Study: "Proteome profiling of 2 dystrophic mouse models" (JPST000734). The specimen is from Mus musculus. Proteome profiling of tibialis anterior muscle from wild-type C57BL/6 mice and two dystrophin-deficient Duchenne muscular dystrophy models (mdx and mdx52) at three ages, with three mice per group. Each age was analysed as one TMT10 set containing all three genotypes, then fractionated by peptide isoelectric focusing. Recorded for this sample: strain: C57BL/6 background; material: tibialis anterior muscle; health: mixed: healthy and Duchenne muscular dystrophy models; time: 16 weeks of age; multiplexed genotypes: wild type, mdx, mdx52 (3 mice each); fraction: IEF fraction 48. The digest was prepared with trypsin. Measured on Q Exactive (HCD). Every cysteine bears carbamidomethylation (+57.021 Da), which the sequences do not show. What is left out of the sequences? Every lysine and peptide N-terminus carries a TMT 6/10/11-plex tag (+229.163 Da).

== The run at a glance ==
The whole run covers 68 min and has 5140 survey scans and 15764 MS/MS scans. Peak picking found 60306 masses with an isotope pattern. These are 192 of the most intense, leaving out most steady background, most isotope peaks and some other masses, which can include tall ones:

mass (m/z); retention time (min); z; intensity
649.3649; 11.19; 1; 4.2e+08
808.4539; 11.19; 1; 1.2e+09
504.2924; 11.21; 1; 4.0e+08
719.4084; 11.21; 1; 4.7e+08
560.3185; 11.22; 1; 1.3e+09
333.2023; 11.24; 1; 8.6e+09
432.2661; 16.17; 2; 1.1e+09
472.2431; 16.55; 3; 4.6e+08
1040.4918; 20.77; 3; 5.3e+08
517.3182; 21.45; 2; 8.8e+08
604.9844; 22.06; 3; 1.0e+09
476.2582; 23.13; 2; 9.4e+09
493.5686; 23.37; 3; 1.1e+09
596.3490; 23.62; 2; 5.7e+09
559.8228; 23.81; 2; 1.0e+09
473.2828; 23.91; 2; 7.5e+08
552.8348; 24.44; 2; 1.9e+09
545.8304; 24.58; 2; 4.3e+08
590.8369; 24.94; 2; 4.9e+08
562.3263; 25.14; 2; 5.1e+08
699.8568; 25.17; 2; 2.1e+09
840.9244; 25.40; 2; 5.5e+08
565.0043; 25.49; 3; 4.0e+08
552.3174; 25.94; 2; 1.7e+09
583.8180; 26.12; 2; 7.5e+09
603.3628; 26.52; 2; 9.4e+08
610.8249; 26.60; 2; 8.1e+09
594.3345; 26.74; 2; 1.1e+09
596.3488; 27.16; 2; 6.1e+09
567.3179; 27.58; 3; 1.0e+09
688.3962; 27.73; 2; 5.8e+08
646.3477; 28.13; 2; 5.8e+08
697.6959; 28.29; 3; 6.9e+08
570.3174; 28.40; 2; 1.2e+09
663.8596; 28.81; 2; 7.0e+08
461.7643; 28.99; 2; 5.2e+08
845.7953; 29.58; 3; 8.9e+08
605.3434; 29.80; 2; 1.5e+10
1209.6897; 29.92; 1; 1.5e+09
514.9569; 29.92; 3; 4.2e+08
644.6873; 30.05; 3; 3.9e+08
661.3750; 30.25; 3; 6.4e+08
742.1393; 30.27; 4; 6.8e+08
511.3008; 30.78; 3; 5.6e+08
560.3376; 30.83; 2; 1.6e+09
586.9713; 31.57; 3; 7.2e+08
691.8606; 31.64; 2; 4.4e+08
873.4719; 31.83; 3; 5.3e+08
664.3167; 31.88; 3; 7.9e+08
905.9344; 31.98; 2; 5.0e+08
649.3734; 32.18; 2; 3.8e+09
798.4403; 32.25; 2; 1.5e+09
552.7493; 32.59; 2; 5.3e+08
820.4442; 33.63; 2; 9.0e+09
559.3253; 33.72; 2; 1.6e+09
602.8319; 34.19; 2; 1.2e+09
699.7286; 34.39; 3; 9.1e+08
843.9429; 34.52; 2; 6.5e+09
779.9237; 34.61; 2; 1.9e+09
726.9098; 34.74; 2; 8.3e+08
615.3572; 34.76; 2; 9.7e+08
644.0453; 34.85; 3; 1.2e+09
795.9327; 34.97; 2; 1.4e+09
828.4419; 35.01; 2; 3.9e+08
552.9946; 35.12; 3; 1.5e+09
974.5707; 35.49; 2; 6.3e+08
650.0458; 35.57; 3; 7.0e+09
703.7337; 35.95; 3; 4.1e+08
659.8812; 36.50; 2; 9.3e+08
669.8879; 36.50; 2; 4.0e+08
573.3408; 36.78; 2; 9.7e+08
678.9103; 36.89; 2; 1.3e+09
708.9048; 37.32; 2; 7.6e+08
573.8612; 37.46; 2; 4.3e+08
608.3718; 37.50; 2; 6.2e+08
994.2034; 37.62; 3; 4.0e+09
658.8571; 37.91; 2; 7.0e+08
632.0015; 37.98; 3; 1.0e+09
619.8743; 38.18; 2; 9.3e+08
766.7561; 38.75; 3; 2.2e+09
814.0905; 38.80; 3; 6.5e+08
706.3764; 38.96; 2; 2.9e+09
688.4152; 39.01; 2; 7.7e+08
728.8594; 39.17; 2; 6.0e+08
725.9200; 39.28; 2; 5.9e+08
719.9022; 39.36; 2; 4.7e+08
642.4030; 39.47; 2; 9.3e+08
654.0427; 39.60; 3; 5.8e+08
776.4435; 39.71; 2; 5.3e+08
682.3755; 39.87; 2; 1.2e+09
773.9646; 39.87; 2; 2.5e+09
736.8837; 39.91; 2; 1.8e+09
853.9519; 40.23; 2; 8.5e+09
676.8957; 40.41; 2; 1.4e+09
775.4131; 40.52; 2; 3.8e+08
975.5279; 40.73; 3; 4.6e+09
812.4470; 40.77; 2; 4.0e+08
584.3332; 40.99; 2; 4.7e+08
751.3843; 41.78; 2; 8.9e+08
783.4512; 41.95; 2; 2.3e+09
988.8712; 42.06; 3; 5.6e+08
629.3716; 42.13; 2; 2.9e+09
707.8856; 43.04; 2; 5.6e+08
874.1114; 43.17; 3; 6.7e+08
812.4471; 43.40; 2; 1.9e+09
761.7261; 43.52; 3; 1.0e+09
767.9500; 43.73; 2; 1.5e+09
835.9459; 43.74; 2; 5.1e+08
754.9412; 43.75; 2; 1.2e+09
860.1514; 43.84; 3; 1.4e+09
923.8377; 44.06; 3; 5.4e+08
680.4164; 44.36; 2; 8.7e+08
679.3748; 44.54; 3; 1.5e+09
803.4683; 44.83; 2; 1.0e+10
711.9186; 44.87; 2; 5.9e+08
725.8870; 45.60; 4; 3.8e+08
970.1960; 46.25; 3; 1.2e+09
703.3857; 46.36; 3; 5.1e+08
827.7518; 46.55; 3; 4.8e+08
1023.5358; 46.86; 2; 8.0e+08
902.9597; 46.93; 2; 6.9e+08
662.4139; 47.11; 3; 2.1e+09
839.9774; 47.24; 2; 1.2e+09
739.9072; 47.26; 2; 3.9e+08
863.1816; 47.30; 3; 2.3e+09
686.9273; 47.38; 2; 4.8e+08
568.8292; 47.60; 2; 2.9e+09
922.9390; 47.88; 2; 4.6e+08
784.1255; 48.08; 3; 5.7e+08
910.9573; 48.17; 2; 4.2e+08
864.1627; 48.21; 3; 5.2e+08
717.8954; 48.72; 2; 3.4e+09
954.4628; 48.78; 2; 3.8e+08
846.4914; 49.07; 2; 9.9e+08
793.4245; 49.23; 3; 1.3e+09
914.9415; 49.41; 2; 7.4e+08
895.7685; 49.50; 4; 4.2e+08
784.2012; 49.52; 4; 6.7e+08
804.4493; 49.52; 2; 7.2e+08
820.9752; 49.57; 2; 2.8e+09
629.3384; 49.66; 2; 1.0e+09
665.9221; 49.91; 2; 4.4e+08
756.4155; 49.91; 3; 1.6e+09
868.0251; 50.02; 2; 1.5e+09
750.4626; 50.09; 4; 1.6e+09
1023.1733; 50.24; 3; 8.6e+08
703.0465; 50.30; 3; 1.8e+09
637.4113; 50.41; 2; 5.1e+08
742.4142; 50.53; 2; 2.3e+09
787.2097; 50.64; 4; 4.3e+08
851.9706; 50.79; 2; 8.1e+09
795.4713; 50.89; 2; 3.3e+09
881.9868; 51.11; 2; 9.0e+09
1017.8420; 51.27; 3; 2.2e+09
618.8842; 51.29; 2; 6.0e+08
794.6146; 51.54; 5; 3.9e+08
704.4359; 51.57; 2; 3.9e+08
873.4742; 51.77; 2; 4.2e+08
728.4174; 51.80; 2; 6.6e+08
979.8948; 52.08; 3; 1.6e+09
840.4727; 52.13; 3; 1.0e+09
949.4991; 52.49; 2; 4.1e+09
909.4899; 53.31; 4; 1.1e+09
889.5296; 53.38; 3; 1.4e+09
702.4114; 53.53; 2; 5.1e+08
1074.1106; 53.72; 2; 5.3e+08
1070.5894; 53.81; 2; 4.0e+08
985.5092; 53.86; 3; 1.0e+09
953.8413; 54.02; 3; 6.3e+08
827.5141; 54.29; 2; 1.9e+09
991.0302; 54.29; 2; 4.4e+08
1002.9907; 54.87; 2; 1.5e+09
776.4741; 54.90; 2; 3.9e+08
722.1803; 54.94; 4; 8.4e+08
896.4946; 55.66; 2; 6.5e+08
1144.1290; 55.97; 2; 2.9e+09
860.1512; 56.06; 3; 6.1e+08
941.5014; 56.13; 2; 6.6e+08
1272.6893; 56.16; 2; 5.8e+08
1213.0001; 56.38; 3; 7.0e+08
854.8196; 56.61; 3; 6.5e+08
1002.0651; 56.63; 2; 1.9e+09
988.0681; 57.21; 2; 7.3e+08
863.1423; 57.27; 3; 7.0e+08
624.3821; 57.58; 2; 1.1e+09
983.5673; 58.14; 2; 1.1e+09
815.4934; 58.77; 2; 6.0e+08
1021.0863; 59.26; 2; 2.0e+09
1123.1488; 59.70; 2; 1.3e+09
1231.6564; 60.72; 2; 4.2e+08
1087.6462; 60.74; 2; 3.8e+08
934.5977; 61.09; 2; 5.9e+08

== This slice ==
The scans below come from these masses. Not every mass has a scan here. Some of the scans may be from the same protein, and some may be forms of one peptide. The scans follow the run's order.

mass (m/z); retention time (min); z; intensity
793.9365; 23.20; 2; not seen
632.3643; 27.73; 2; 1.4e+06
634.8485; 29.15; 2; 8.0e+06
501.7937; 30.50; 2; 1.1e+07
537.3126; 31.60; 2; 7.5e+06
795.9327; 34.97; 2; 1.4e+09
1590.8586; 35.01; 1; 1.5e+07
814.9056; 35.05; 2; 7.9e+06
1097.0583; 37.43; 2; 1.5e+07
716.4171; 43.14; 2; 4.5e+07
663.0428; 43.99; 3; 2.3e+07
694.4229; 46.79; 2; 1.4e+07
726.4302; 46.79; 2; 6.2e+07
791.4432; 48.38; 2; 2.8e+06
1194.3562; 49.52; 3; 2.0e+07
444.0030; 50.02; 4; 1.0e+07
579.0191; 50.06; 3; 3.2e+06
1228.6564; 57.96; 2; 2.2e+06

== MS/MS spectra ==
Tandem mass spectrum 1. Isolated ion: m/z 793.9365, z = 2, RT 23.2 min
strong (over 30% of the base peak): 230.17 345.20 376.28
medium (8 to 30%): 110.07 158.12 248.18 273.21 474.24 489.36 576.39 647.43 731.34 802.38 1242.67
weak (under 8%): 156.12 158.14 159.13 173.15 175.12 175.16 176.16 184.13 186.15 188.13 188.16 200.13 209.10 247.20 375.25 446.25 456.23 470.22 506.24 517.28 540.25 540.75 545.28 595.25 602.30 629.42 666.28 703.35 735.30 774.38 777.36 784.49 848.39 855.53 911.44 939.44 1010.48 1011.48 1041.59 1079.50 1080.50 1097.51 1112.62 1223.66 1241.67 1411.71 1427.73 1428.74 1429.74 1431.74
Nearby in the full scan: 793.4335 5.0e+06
ID: N(deam)EAGEAHASIK as its M+1 isotope
Match confidence: 90%
Runners-up: -
From: Myosin-binding protein C, slow-type (Mybpc1, A0A571BEN1)
Peaks accounted for: [(110.07, "imm. H"), (209.10, "int. AH"), (230.17, "intact tag"), (345.20, "b1"), (376.28, "y1"), (446.25, "a2"), (456.23, "b2-H2O"), (470.22, "b7^2"), (474.24, "b2"), (489.36, "y2"), (517.28, "a3"), (540.25, "b9-H2O^2"), (540.75, "b9-H2O^2 M+1"), (545.28, "b3"), (576.39, "y3"), (602.30, "b4"), (629.42, "y4-H2O"), (647.43, "y4"), (703.35, "a5"), (731.34, "b5"), (774.38, "a6"), (784.49, "y5"), (802.38, "b6"), (855.53, "y6"), (911.44, "a7"), (939.44, "b7"), (1010.48, "b8"), (1011.48, "b8 M+1"), (1041.59, "y8"), (1079.50, "b9-H2O"), (1080.50, "b9-H2O M+1"), (1097.51, "b9"), (1112.62, "y9"), (1223.66, "y10-H2O"), (1241.67, "y10"), (1242.67, "y10 M+1")]

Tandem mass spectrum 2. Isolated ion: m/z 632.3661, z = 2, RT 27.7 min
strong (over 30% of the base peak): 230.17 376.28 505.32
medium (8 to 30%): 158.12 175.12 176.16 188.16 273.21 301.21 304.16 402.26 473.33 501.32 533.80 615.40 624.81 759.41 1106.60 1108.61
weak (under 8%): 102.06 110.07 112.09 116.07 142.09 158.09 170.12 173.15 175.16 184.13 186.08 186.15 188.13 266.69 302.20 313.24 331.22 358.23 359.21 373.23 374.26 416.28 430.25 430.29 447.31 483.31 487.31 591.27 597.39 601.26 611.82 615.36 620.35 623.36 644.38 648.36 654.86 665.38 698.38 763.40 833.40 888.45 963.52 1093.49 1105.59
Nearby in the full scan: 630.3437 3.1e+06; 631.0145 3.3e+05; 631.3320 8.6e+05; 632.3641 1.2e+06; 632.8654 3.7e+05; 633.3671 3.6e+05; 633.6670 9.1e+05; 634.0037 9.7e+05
ID: ATVE(me)DEK
Match confidence: 90%
Runners-up: -
From: Heat shock cognate 71 kDa protein (Hspa8, P63017)
Peaks accounted for: [(102.06, "imm. E"), (230.17, "intact tag"), (273.21, "a1"), (301.21, "b1"), (374.26, "a2"), (376.28, "y1"), (402.26, "b2"), (473.33, "a3"), (483.31, "b3-H2O"), (487.31, "y2-H2O"), (501.32, "b3"), (505.32, "y2"), (620.35, "y3"), (623.36, "precursor-H2O^2"), (644.38, "b4"), (759.41, "b5"), (763.40, "y4"), (888.45, "b6"), (963.52, "y6")]

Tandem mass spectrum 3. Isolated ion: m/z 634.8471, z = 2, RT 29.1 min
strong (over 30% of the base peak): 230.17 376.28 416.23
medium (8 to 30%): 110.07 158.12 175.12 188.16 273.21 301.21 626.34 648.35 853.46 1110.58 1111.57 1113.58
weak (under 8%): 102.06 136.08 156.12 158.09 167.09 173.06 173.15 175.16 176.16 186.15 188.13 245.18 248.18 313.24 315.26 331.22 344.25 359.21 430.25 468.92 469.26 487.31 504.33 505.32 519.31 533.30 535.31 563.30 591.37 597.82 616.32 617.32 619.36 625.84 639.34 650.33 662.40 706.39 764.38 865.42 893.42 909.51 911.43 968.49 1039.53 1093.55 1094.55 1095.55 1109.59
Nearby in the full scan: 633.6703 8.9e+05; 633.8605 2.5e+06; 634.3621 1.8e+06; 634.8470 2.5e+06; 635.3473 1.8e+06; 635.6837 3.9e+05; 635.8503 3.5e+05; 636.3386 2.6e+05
ID: ADFSNEK
Match confidence: 99%
Runners-up: -
From: Acylphosphatase-2 (Acyp2, P56375)
Peaks accounted for: [(102.06, "imm. E"), (230.17, "intact tag"), (273.21, "a1"), (301.21, "b1"), (376.28, "y1"), (416.23, "b2"), (487.31, "y2-H2O"), (505.32, "y2"), (535.31, "a3"), (563.30, "b3"), (619.36, "y3"), (625.84, "precursor-H2O^2"), (626.34, "precursor-NH3^2"), (650.33, "b4"), (706.39, "y4"), (764.38, "b5"), (853.46, "y5"), (865.42, "a6"), (893.42, "b6"), (968.49, "y6")]

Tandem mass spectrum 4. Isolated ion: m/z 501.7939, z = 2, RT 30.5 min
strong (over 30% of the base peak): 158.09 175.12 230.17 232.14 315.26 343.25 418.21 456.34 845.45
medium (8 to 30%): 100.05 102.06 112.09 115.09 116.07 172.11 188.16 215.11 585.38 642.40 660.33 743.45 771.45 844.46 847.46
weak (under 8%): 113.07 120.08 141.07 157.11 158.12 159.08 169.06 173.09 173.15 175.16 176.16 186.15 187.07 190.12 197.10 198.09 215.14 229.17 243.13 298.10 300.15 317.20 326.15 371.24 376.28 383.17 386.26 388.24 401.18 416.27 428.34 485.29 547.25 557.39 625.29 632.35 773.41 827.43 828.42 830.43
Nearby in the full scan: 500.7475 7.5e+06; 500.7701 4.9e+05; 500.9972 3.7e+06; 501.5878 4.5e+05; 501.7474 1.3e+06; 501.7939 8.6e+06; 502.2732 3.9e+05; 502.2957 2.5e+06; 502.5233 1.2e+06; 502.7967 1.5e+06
ID: LLEGEGR
Match confidence: 99%
Runners-up: -
From: FAST kinase domain-containing protein 2, mitochondrial (Fastkd2, Q922E6)
Peaks accounted for: [(102.06, "imm. E"), (112.09, "imm. R-NH3"), (157.11, "y1-H2O"), (158.09, "y1-NH3"), (159.08, "int. EG-CO"), (169.06, "int. EG-H2O"), (175.12, "y1"), (187.07, "int. EG"), (215.11, "y2-NH3"), (215.14, "int. LE-CO"), (230.17, "intact tag"), (232.14, "y2"), (243.13, "int. LE"), (300.15, "int. LEG"), (315.26, "a1"), (343.25, "b1"), (401.18, "y4-NH3"), (418.21, "y4"), (428.34, "a2"), (456.34, "b2"), (547.25, "y5"), (557.39, "a3"), (585.38, "b3"), (642.40, "b4"), (660.33, "y6"), (743.45, "a5"), (771.45, "b5")]

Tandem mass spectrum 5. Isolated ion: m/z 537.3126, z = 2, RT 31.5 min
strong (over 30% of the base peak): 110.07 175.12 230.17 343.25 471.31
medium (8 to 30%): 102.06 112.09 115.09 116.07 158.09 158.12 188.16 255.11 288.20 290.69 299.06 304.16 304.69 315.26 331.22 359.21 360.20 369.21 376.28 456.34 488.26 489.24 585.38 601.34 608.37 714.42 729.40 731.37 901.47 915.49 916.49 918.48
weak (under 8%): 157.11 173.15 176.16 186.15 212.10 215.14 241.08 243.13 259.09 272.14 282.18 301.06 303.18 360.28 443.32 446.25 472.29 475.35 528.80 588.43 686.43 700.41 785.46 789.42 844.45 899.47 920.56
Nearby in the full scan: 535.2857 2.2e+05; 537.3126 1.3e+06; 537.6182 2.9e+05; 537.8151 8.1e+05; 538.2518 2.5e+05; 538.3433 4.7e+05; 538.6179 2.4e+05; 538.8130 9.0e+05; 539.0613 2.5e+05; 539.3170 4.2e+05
ID: LLEEANR
Match confidence: 98%
Runners-up: -
From: FYVE, RhoGEF and PH domain-containing protein 4 (Fgd4, Q91ZT5)
Peaks accounted for: [(102.06, "imm. E"), (112.09, "imm. R-NH3"), (157.11, "y1-H2O"), (158.09, "y1-NH3"), (175.12, "y1"), (230.17, "intact tag"), (272.14, "y2-NH3"), (315.26, "a1"), (343.25, "b1"), (360.20, "y3"), (456.34, "b2"), (489.24, "y4"), (528.80, "precursor-NH3^2"), (585.38, "b3"), (686.43, "a4"), (714.42, "b4"), (731.37, "y6"), (785.46, "b5")]

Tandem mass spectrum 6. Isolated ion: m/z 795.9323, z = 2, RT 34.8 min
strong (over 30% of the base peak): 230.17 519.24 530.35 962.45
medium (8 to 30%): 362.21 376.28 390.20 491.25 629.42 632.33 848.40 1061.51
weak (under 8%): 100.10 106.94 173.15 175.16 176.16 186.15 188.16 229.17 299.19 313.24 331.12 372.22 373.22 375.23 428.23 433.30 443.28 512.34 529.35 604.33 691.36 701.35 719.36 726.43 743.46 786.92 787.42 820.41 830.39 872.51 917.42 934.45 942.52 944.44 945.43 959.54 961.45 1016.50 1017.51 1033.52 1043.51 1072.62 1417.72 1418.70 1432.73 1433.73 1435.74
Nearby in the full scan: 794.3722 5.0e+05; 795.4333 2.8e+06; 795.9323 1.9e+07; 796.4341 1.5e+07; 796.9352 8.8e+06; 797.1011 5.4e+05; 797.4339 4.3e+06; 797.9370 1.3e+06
ID: CEISENVPGK
Match confidence: 99%
Runners-up: -
From: Myosin-binding protein C, slow-type (Mybpc1, A0A571BEN1)
Peaks accounted for: [(230.17, "intact tag"), (331.12, "int. SEN"), (362.21, "a1"), (376.28, "y1"), (390.20, "b1"), (433.30, "y2"), (491.25, "a2"), (512.34, "y3-H2O"), (519.24, "b2"), (530.35, "y3"), (604.33, "a3"), (629.42, "y4"), (632.33, "b3"), (691.36, "a4"), (701.35, "b4-H2O"), (719.36, "b4"), (726.43, "y5-NH3"), (743.46, "y5"), (786.92, "precursor-H2O^2"), (787.42, "precursor-NH3^2"), (820.41, "a5"), (830.39, "b5-H2O"), (848.40, "b5"), (872.51, "y6"), (934.45, "a6"), (944.44, "b6-H2O"), (945.43, "b6-NH3"), (959.54, "y7"), (962.45, "b6"), (1033.52, "a7"), (1043.51, "b7-H2O"), (1061.51, "b7"), (1072.62, "y8")]

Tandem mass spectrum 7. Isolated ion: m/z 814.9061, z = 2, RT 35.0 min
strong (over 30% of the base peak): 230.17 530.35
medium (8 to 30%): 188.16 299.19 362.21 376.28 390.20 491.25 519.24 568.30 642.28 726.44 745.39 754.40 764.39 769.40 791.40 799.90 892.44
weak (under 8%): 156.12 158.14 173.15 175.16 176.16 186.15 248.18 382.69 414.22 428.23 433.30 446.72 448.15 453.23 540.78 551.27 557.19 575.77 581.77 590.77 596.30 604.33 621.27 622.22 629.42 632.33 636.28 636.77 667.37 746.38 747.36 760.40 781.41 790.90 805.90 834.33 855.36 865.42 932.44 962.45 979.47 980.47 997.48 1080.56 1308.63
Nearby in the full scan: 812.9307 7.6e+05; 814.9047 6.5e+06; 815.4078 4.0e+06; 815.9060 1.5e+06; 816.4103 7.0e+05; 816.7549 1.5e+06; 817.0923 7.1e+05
ID: unassigned

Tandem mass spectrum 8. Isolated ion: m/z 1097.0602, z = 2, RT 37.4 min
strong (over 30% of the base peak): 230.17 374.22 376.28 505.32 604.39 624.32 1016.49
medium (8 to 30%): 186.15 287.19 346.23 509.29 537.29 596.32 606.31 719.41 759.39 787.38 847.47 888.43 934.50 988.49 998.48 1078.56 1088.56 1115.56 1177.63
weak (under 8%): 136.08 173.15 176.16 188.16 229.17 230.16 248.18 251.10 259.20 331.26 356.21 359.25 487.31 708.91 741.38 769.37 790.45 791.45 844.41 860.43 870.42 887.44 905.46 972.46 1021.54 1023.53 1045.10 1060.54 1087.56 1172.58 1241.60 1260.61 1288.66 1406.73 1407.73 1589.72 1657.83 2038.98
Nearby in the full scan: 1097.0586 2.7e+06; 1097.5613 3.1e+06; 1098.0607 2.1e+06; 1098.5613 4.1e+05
ID: GSYSYTQVGSSGADVEK
Match confidence: 99%
Runners-up: -
From: Spermine oxidase (Smox, Q99K82)
Peaks accounted for: [(136.08, "imm. Y"), (230.17, "intact tag"), (251.10, "int. SY"), (259.20, "a1"), (287.19, "b1"), (346.23, "a2"), (356.21, "b2-H2O"), (359.25, "y1-NH3"), (374.22, "b2"), (376.28, "y1"), (487.31, "y2-H2O"), (505.32, "y2"), (509.29, "a3"), (537.29, "b3"), (596.32, "a4"), (604.39, "y3"), (606.31, "b4-H2O"), (624.32, "b4"), (719.41, "y4"), (759.39, "a5"), (769.37, "b5-H2O"), (787.38, "b5"), (790.45, "y5"), (847.47, "y6"), (860.43, "a6"), (870.42, "b6-H2O"), (888.43, "b6"), (934.50, "y7"), (988.49, "a7"), (998.48, "b7-H2O"), (1016.49, "b7"), (1021.54, "y8"), (1060.54, "y9-H2O"), (1078.56, "y9"), (1087.56, "a8"), (1115.56, "b8"), (1172.58, "b9"), (1177.63, "y10"), (1241.60, "b10-H2O"), (1288.66, "y11-NH3"), (1406.73, "y12"), (1407.73, "y12 M+1"), (1589.72, "b14")]

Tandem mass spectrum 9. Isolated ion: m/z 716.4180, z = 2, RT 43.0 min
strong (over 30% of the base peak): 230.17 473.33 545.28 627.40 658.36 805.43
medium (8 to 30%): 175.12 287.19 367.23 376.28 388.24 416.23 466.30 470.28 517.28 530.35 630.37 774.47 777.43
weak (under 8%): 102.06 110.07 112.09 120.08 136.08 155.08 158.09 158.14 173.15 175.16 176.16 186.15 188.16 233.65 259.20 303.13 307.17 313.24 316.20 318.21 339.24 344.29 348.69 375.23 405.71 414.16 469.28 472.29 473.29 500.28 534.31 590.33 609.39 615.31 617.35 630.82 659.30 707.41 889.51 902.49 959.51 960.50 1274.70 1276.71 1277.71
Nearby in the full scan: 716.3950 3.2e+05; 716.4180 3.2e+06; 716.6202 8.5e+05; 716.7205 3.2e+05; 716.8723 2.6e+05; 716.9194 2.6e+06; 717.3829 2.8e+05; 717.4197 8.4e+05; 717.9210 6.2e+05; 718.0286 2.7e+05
ID: GEEIFPGPK
Match confidence: 99%
Runners-up: -
From: Myosin-binding protein C, slow-type (Mybpc1, A0A571BEN1)
Peaks accounted for: [(102.06, "imm. E"), (120.08, "imm. F"), (155.08, "int. PG"), (230.17, "intact tag"), (259.20, "a1"), (287.19, "b1"), (376.28, "y1"), (388.24, "a2"), (416.23, "b2"), (473.33, "y2"), (500.28, "y7-NH3^2"), (517.28, "a3"), (530.35, "y3"), (545.28, "b3"), (609.39, "y4-H2O"), (627.40, "y4"), (630.37, "a4"), (658.36, "b4"), (707.41, "precursor-H2O^2"), (774.47, "y5"), (777.43, "a5"), (805.43, "b5"), (902.49, "b6"), (959.51, "b7")]

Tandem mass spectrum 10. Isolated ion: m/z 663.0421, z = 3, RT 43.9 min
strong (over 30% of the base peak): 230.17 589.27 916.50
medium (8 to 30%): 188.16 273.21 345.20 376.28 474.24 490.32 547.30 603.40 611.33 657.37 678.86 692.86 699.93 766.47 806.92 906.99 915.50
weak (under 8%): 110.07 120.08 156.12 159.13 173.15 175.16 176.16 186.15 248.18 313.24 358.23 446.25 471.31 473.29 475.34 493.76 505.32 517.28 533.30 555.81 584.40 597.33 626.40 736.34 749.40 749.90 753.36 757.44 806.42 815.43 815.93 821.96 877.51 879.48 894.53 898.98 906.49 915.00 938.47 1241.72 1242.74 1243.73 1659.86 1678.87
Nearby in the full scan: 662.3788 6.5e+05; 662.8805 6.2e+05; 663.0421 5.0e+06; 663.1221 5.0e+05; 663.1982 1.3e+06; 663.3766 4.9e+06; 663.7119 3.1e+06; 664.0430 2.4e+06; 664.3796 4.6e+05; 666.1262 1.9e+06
ID: DEDFKQYINK
Match confidence: 99%
Runners-up: -
From: Bifunctional glutamate/proline--tRNA ligase (Eprs1, Q8CGC7)
Peaks accounted for: [(120.08, "imm. F"), (230.17, "intact tag"), (345.20, "b1"), (376.28, "y1"), (446.25, "a2"), (473.29, "y2-NH3"), (474.24, "b2"), (490.32, "y2"), (547.30, "b5^2"), (589.27, "b3"), (603.40, "y3"), (611.33, "b6^2"), (626.40, "y6^2"), (657.37, "precursor-NH3^3"), (692.86, "b7^2"), (699.93, "y7^2"), (736.34, "b4"), (749.40, "b8^2"), (749.90, "b8^2 M+1"), (757.44, "y8^2"), (766.47, "y4"), (806.42, "b9^2"), (806.92, "b9^2 M+1"), (821.96, "y9^2"), (894.53, "y5")]

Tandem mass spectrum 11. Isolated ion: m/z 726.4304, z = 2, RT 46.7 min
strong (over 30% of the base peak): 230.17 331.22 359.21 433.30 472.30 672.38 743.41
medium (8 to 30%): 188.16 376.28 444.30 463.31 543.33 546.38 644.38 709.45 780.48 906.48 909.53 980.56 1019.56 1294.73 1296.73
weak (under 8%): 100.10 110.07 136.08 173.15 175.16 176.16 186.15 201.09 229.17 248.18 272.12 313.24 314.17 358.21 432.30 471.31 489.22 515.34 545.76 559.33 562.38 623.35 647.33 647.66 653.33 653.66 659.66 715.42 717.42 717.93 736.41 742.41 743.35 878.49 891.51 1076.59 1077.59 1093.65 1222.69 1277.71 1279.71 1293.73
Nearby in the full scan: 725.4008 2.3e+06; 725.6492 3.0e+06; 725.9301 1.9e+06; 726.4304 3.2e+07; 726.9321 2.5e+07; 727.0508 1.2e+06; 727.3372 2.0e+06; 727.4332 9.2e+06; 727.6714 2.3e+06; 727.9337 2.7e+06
ID: EIAEAYLGK
Match confidence: 99%
Runners-up: -
From: Heat shock cognate 71 kDa protein (Hspa8, P63017)
Peaks accounted for: [(136.08, "imm. Y"), (201.09, "int. AE"), (230.17, "intact tag"), (272.12, "int. AEA"), (314.17, "int. IAE"), (331.22, "a1"), (359.21, "b1"), (376.28, "y1"), (433.30, "y2"), (444.30, "a2"), (472.30, "b2"), (515.34, "a3"), (543.33, "b3"), (546.38, "y3"), (644.38, "a4"), (672.38, "b4"), (709.45, "y4"), (715.42, "a5"), (717.42, "precursor-H2O^2"), (717.93, "precursor-H2O^2 M+1"), (743.41, "b5"), (780.48, "y5"), (878.49, "a6"), (891.51, "y6-H2O"), (906.48, "b6"), (909.53, "y6"), (980.56, "y7"), (1019.56, "b7"), (1076.59, "b8"), (1077.59, "b8 M+1"), (1093.65, "y8")]

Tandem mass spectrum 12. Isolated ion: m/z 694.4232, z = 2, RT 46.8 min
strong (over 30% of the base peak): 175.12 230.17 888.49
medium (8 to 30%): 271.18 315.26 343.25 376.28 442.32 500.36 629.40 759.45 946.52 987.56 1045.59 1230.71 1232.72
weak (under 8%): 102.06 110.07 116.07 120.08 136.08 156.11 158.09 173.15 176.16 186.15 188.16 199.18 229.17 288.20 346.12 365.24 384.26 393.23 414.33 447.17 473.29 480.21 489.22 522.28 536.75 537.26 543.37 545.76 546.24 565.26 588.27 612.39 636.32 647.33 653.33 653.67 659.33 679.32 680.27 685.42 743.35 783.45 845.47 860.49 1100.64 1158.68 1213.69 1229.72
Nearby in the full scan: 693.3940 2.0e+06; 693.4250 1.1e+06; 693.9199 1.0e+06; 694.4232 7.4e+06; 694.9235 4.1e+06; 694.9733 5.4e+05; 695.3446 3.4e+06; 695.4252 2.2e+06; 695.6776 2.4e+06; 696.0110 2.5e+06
ID: IVTSEEVIIR
Match confidence: 99%
Runners-up: -
From: Neuroplastin (Nptn, P97300)
Peaks accounted for: [(102.06, "imm. E"), (158.09, "y1-NH3"), (175.12, "y1"), (230.17, "intact tag"), (271.18, "y2-NH3"), (288.20, "y2"), (315.26, "a1"), (343.25, "b1"), (346.12, "int. SEE"), (384.26, "y3-NH3"), (414.33, "a2"), (442.32, "b2"), (447.17, "int. TSEE"), (500.36, "y4"), (543.37, "b3"), (612.39, "b4-H2O"), (629.40, "y5"), (685.42, "precursor-H2O^2"), (759.45, "b5"), (845.47, "y7"), (860.49, "a6"), (888.49, "b6"), (946.52, "y8"), (987.56, "b7"), (1045.59, "y9"), (1100.64, "b8")]

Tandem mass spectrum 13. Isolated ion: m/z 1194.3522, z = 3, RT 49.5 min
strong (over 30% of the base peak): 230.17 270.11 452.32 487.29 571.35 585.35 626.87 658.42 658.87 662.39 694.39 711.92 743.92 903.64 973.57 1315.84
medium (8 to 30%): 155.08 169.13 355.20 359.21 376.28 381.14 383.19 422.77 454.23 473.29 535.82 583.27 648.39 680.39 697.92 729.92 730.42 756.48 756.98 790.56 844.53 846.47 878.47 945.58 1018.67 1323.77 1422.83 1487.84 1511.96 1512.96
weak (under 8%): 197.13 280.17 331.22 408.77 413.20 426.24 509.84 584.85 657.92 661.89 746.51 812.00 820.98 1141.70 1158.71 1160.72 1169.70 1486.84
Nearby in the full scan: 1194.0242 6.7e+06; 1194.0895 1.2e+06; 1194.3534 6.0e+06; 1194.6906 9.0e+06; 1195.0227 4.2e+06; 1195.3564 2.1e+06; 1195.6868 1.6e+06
ID: EQKEPVM(ox)AVPGDLAEPVPSLDLGKK as its M+1 isotope
Match confidence: 99%
Runners-up: -
From: Myozenin-3 (Myoz3, Q8R4E4)
Peaks accounted for: [(155.08, "int. PG"), (169.13, "int. PV-CO"), (197.13, "int. PV"), (230.17, "intact tag"), (270.11, "int. PGD"), (331.22, "a1"), (359.21, "b1"), (376.28, "y1"), (383.19, "int. PGDL"), (413.20, "int. PSLD"), (422.77, "b3^2"), (452.32, "y4^2"), (454.23, "int. PGDLA"), (487.29, "b4^2"), (509.84, "y5^2"), (535.82, "b5^2"), (583.27, "int. PGDLAE"), (585.35, "b6^2"), (658.42, "y8^2"), (658.87, "b7^2"), (694.39, "b8^2"), (743.92, "b9^2"), (756.48, "y10^2"), (756.98, "y10^2 M+1"), (790.56, "y3"), (812.00, "y11-H2O^2"), (844.53, "b3"), (878.47, "b12^2"), (903.64, "y4"), (945.58, "a4"), (973.57, "b4"), (1018.67, "y5"), (1141.70, "a6"), (1169.70, "b6"), (1315.84, "y8"), (1323.77, "b8-CH4SO"), (1422.83, "b9-CH4SO"), (1486.84, "b9"), (1487.84, "b9 M+1"), (1511.96, "y10"), (1512.96, "y10 M+1")]

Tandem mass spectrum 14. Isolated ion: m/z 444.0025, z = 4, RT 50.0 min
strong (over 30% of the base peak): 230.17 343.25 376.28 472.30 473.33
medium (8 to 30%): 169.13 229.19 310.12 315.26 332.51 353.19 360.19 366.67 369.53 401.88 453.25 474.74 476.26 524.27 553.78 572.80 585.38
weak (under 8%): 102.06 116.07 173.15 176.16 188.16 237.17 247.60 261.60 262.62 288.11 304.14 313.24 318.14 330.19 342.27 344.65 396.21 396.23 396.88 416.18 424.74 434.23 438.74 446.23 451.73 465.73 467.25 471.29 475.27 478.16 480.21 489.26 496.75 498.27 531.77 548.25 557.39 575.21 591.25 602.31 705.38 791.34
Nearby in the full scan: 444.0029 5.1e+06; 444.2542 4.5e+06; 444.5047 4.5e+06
ID: no peptide assigned

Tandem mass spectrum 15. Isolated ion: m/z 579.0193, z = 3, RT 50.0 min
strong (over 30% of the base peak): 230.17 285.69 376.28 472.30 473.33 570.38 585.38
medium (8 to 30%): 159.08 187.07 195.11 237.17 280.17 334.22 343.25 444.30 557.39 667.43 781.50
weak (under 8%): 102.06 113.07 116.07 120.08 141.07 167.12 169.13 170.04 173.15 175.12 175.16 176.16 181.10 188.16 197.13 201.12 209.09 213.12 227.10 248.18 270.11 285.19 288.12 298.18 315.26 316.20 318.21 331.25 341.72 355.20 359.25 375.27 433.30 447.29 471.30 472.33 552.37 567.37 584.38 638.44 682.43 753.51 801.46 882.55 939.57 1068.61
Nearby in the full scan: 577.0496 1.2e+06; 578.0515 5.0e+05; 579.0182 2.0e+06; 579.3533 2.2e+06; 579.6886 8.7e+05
ID: LEIPVTGEPPPK
Match confidence: 99%
Runners-up: -
From: Myosin-binding protein C, slow-type (Mybpc1, A0A571BEN1)
Peaks accounted for: [(102.06, "imm. E"), (141.07, "int. TG-H2O"), (159.08, "int. TG"), (167.12, "int. PP-CO"), (169.13, "int. PV-CO"), (187.07, "int. GE"), (195.11, "int. PP"), (197.13, "int. PV"), (201.12, "int. VT"), (209.09, "int. EP-H2O"), (227.10, "int. EP"), (230.17, "intact tag"), (237.17, "y2^2"), (270.11, "int. TGE-H2O"), (280.17, "int. PVT-H2O"), (285.69, "y3^2"), (288.12, "int. TGE"), (298.18, "int. PVT"), (315.26, "a1"), (334.22, "y4^2"), (343.25, "b1"), (355.20, "int. PVTG"), (359.25, "y1-NH3"), (376.28, "y1"), (444.30, "a2"), (472.30, "b2"), (473.33, "y2"), (552.37, "y3-H2O"), (557.39, "a3"), (567.37, "b3-H2O"), (570.38, "y3"), (585.38, "b3"), (667.43, "y4"), (682.43, "b4"), (753.51, "a5"), (781.50, "b5"), (882.55, "b6"), (939.57, "b7"), (1068.61, "b8")]

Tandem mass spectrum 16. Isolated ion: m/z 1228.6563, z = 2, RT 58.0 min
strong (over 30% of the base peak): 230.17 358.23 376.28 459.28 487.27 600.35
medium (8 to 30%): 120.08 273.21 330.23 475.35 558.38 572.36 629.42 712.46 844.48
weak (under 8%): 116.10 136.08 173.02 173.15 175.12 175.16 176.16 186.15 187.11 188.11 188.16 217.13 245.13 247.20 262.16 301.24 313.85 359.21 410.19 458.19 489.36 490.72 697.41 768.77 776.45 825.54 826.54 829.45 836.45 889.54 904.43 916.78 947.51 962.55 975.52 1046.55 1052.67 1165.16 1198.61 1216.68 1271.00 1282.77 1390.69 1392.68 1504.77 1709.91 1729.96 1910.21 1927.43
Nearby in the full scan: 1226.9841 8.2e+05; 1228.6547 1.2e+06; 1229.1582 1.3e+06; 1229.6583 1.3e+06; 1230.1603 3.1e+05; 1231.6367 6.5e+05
ID: QELPFMATENIIM(ox)AM(ox)VK
Match confidence: 99%
Runners-up: -
From: Adenylosuccinate lyase (Adsl, P54822)
Peaks accounted for: [(120.08, "imm. F"), (217.13, "int. PF-CO"), (230.17, "intact tag"), (245.13, "int. PF"), (330.23, "a1"), (358.23, "b1"), (376.28, "y1"), (459.28, "a2"), (475.35, "y2"), (487.27, "b2"), (558.38, "y3-CH4SO"), (572.36, "a3"), (600.35, "b3"), (629.42, "y4-CH4SO"), (697.41, "b4"), (776.45, "y5-CH4SO"), (844.48, "b5"), (889.54, "y6-CH4SO"), (975.52, "b6"), (1046.55, "b7"), (1390.69, "b10")]

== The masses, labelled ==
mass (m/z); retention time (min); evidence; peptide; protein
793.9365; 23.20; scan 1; N(deam)EAGEAHASIK as its M+1 isotope; Mybpc1
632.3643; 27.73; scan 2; ATVE(me)DEK; Hspa8
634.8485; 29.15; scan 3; ADFSNEK; Acyp2
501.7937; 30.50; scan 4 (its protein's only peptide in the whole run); LLEGEGR; Fastkd2 (rests on one peptide)
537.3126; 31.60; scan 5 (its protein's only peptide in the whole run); LLEEANR; Fgd4 (rests on one peptide)
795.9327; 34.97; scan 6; CEISENVPGK; Mybpc1
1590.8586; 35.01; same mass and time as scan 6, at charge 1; CEISENVPGK; Mybpc1
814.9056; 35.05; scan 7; not assigned; -
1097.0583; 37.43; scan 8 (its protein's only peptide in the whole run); GSYSYTQVGSSGADVEK; Smox (rests on one peptide)
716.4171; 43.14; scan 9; GEEIFPGPK; Mybpc1
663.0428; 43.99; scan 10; DEDFKQYINK; Eprs1
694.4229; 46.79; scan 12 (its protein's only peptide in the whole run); IVTSEEVIIR; Nptn (rests on one peptide)
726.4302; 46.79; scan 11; EIAEAYLGK; Hspa8
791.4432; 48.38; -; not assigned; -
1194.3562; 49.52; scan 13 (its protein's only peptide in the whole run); EQKEPVM(ox)AVPGDLAEPVPSLDLGKK as its M+1 isotope; Myoz3 (rests on one peptide)
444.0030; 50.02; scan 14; not assigned; -
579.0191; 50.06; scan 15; LEIPVTGEPPPK; Mybpc1
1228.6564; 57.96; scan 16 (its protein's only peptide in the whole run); QELPFMATENIIM(ox)AM(ox)VK; Adsl (rests on one peptide)

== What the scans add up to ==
- Scans 1, 6, 9 and 15: 4 peptides of Myosin-binding protein C, slow-type (Mybpc1, A0A571BEN1). These scans cover residues 365-373, 441-450, 532-543 and 590-600 of its 1139 residues.
- Scans 2 and 11: 2 peptides of Heat shock cognate 71 kDa protein (Hspa8, P63017). These scans cover residues 129-137 and 551-557 of its 646 residues.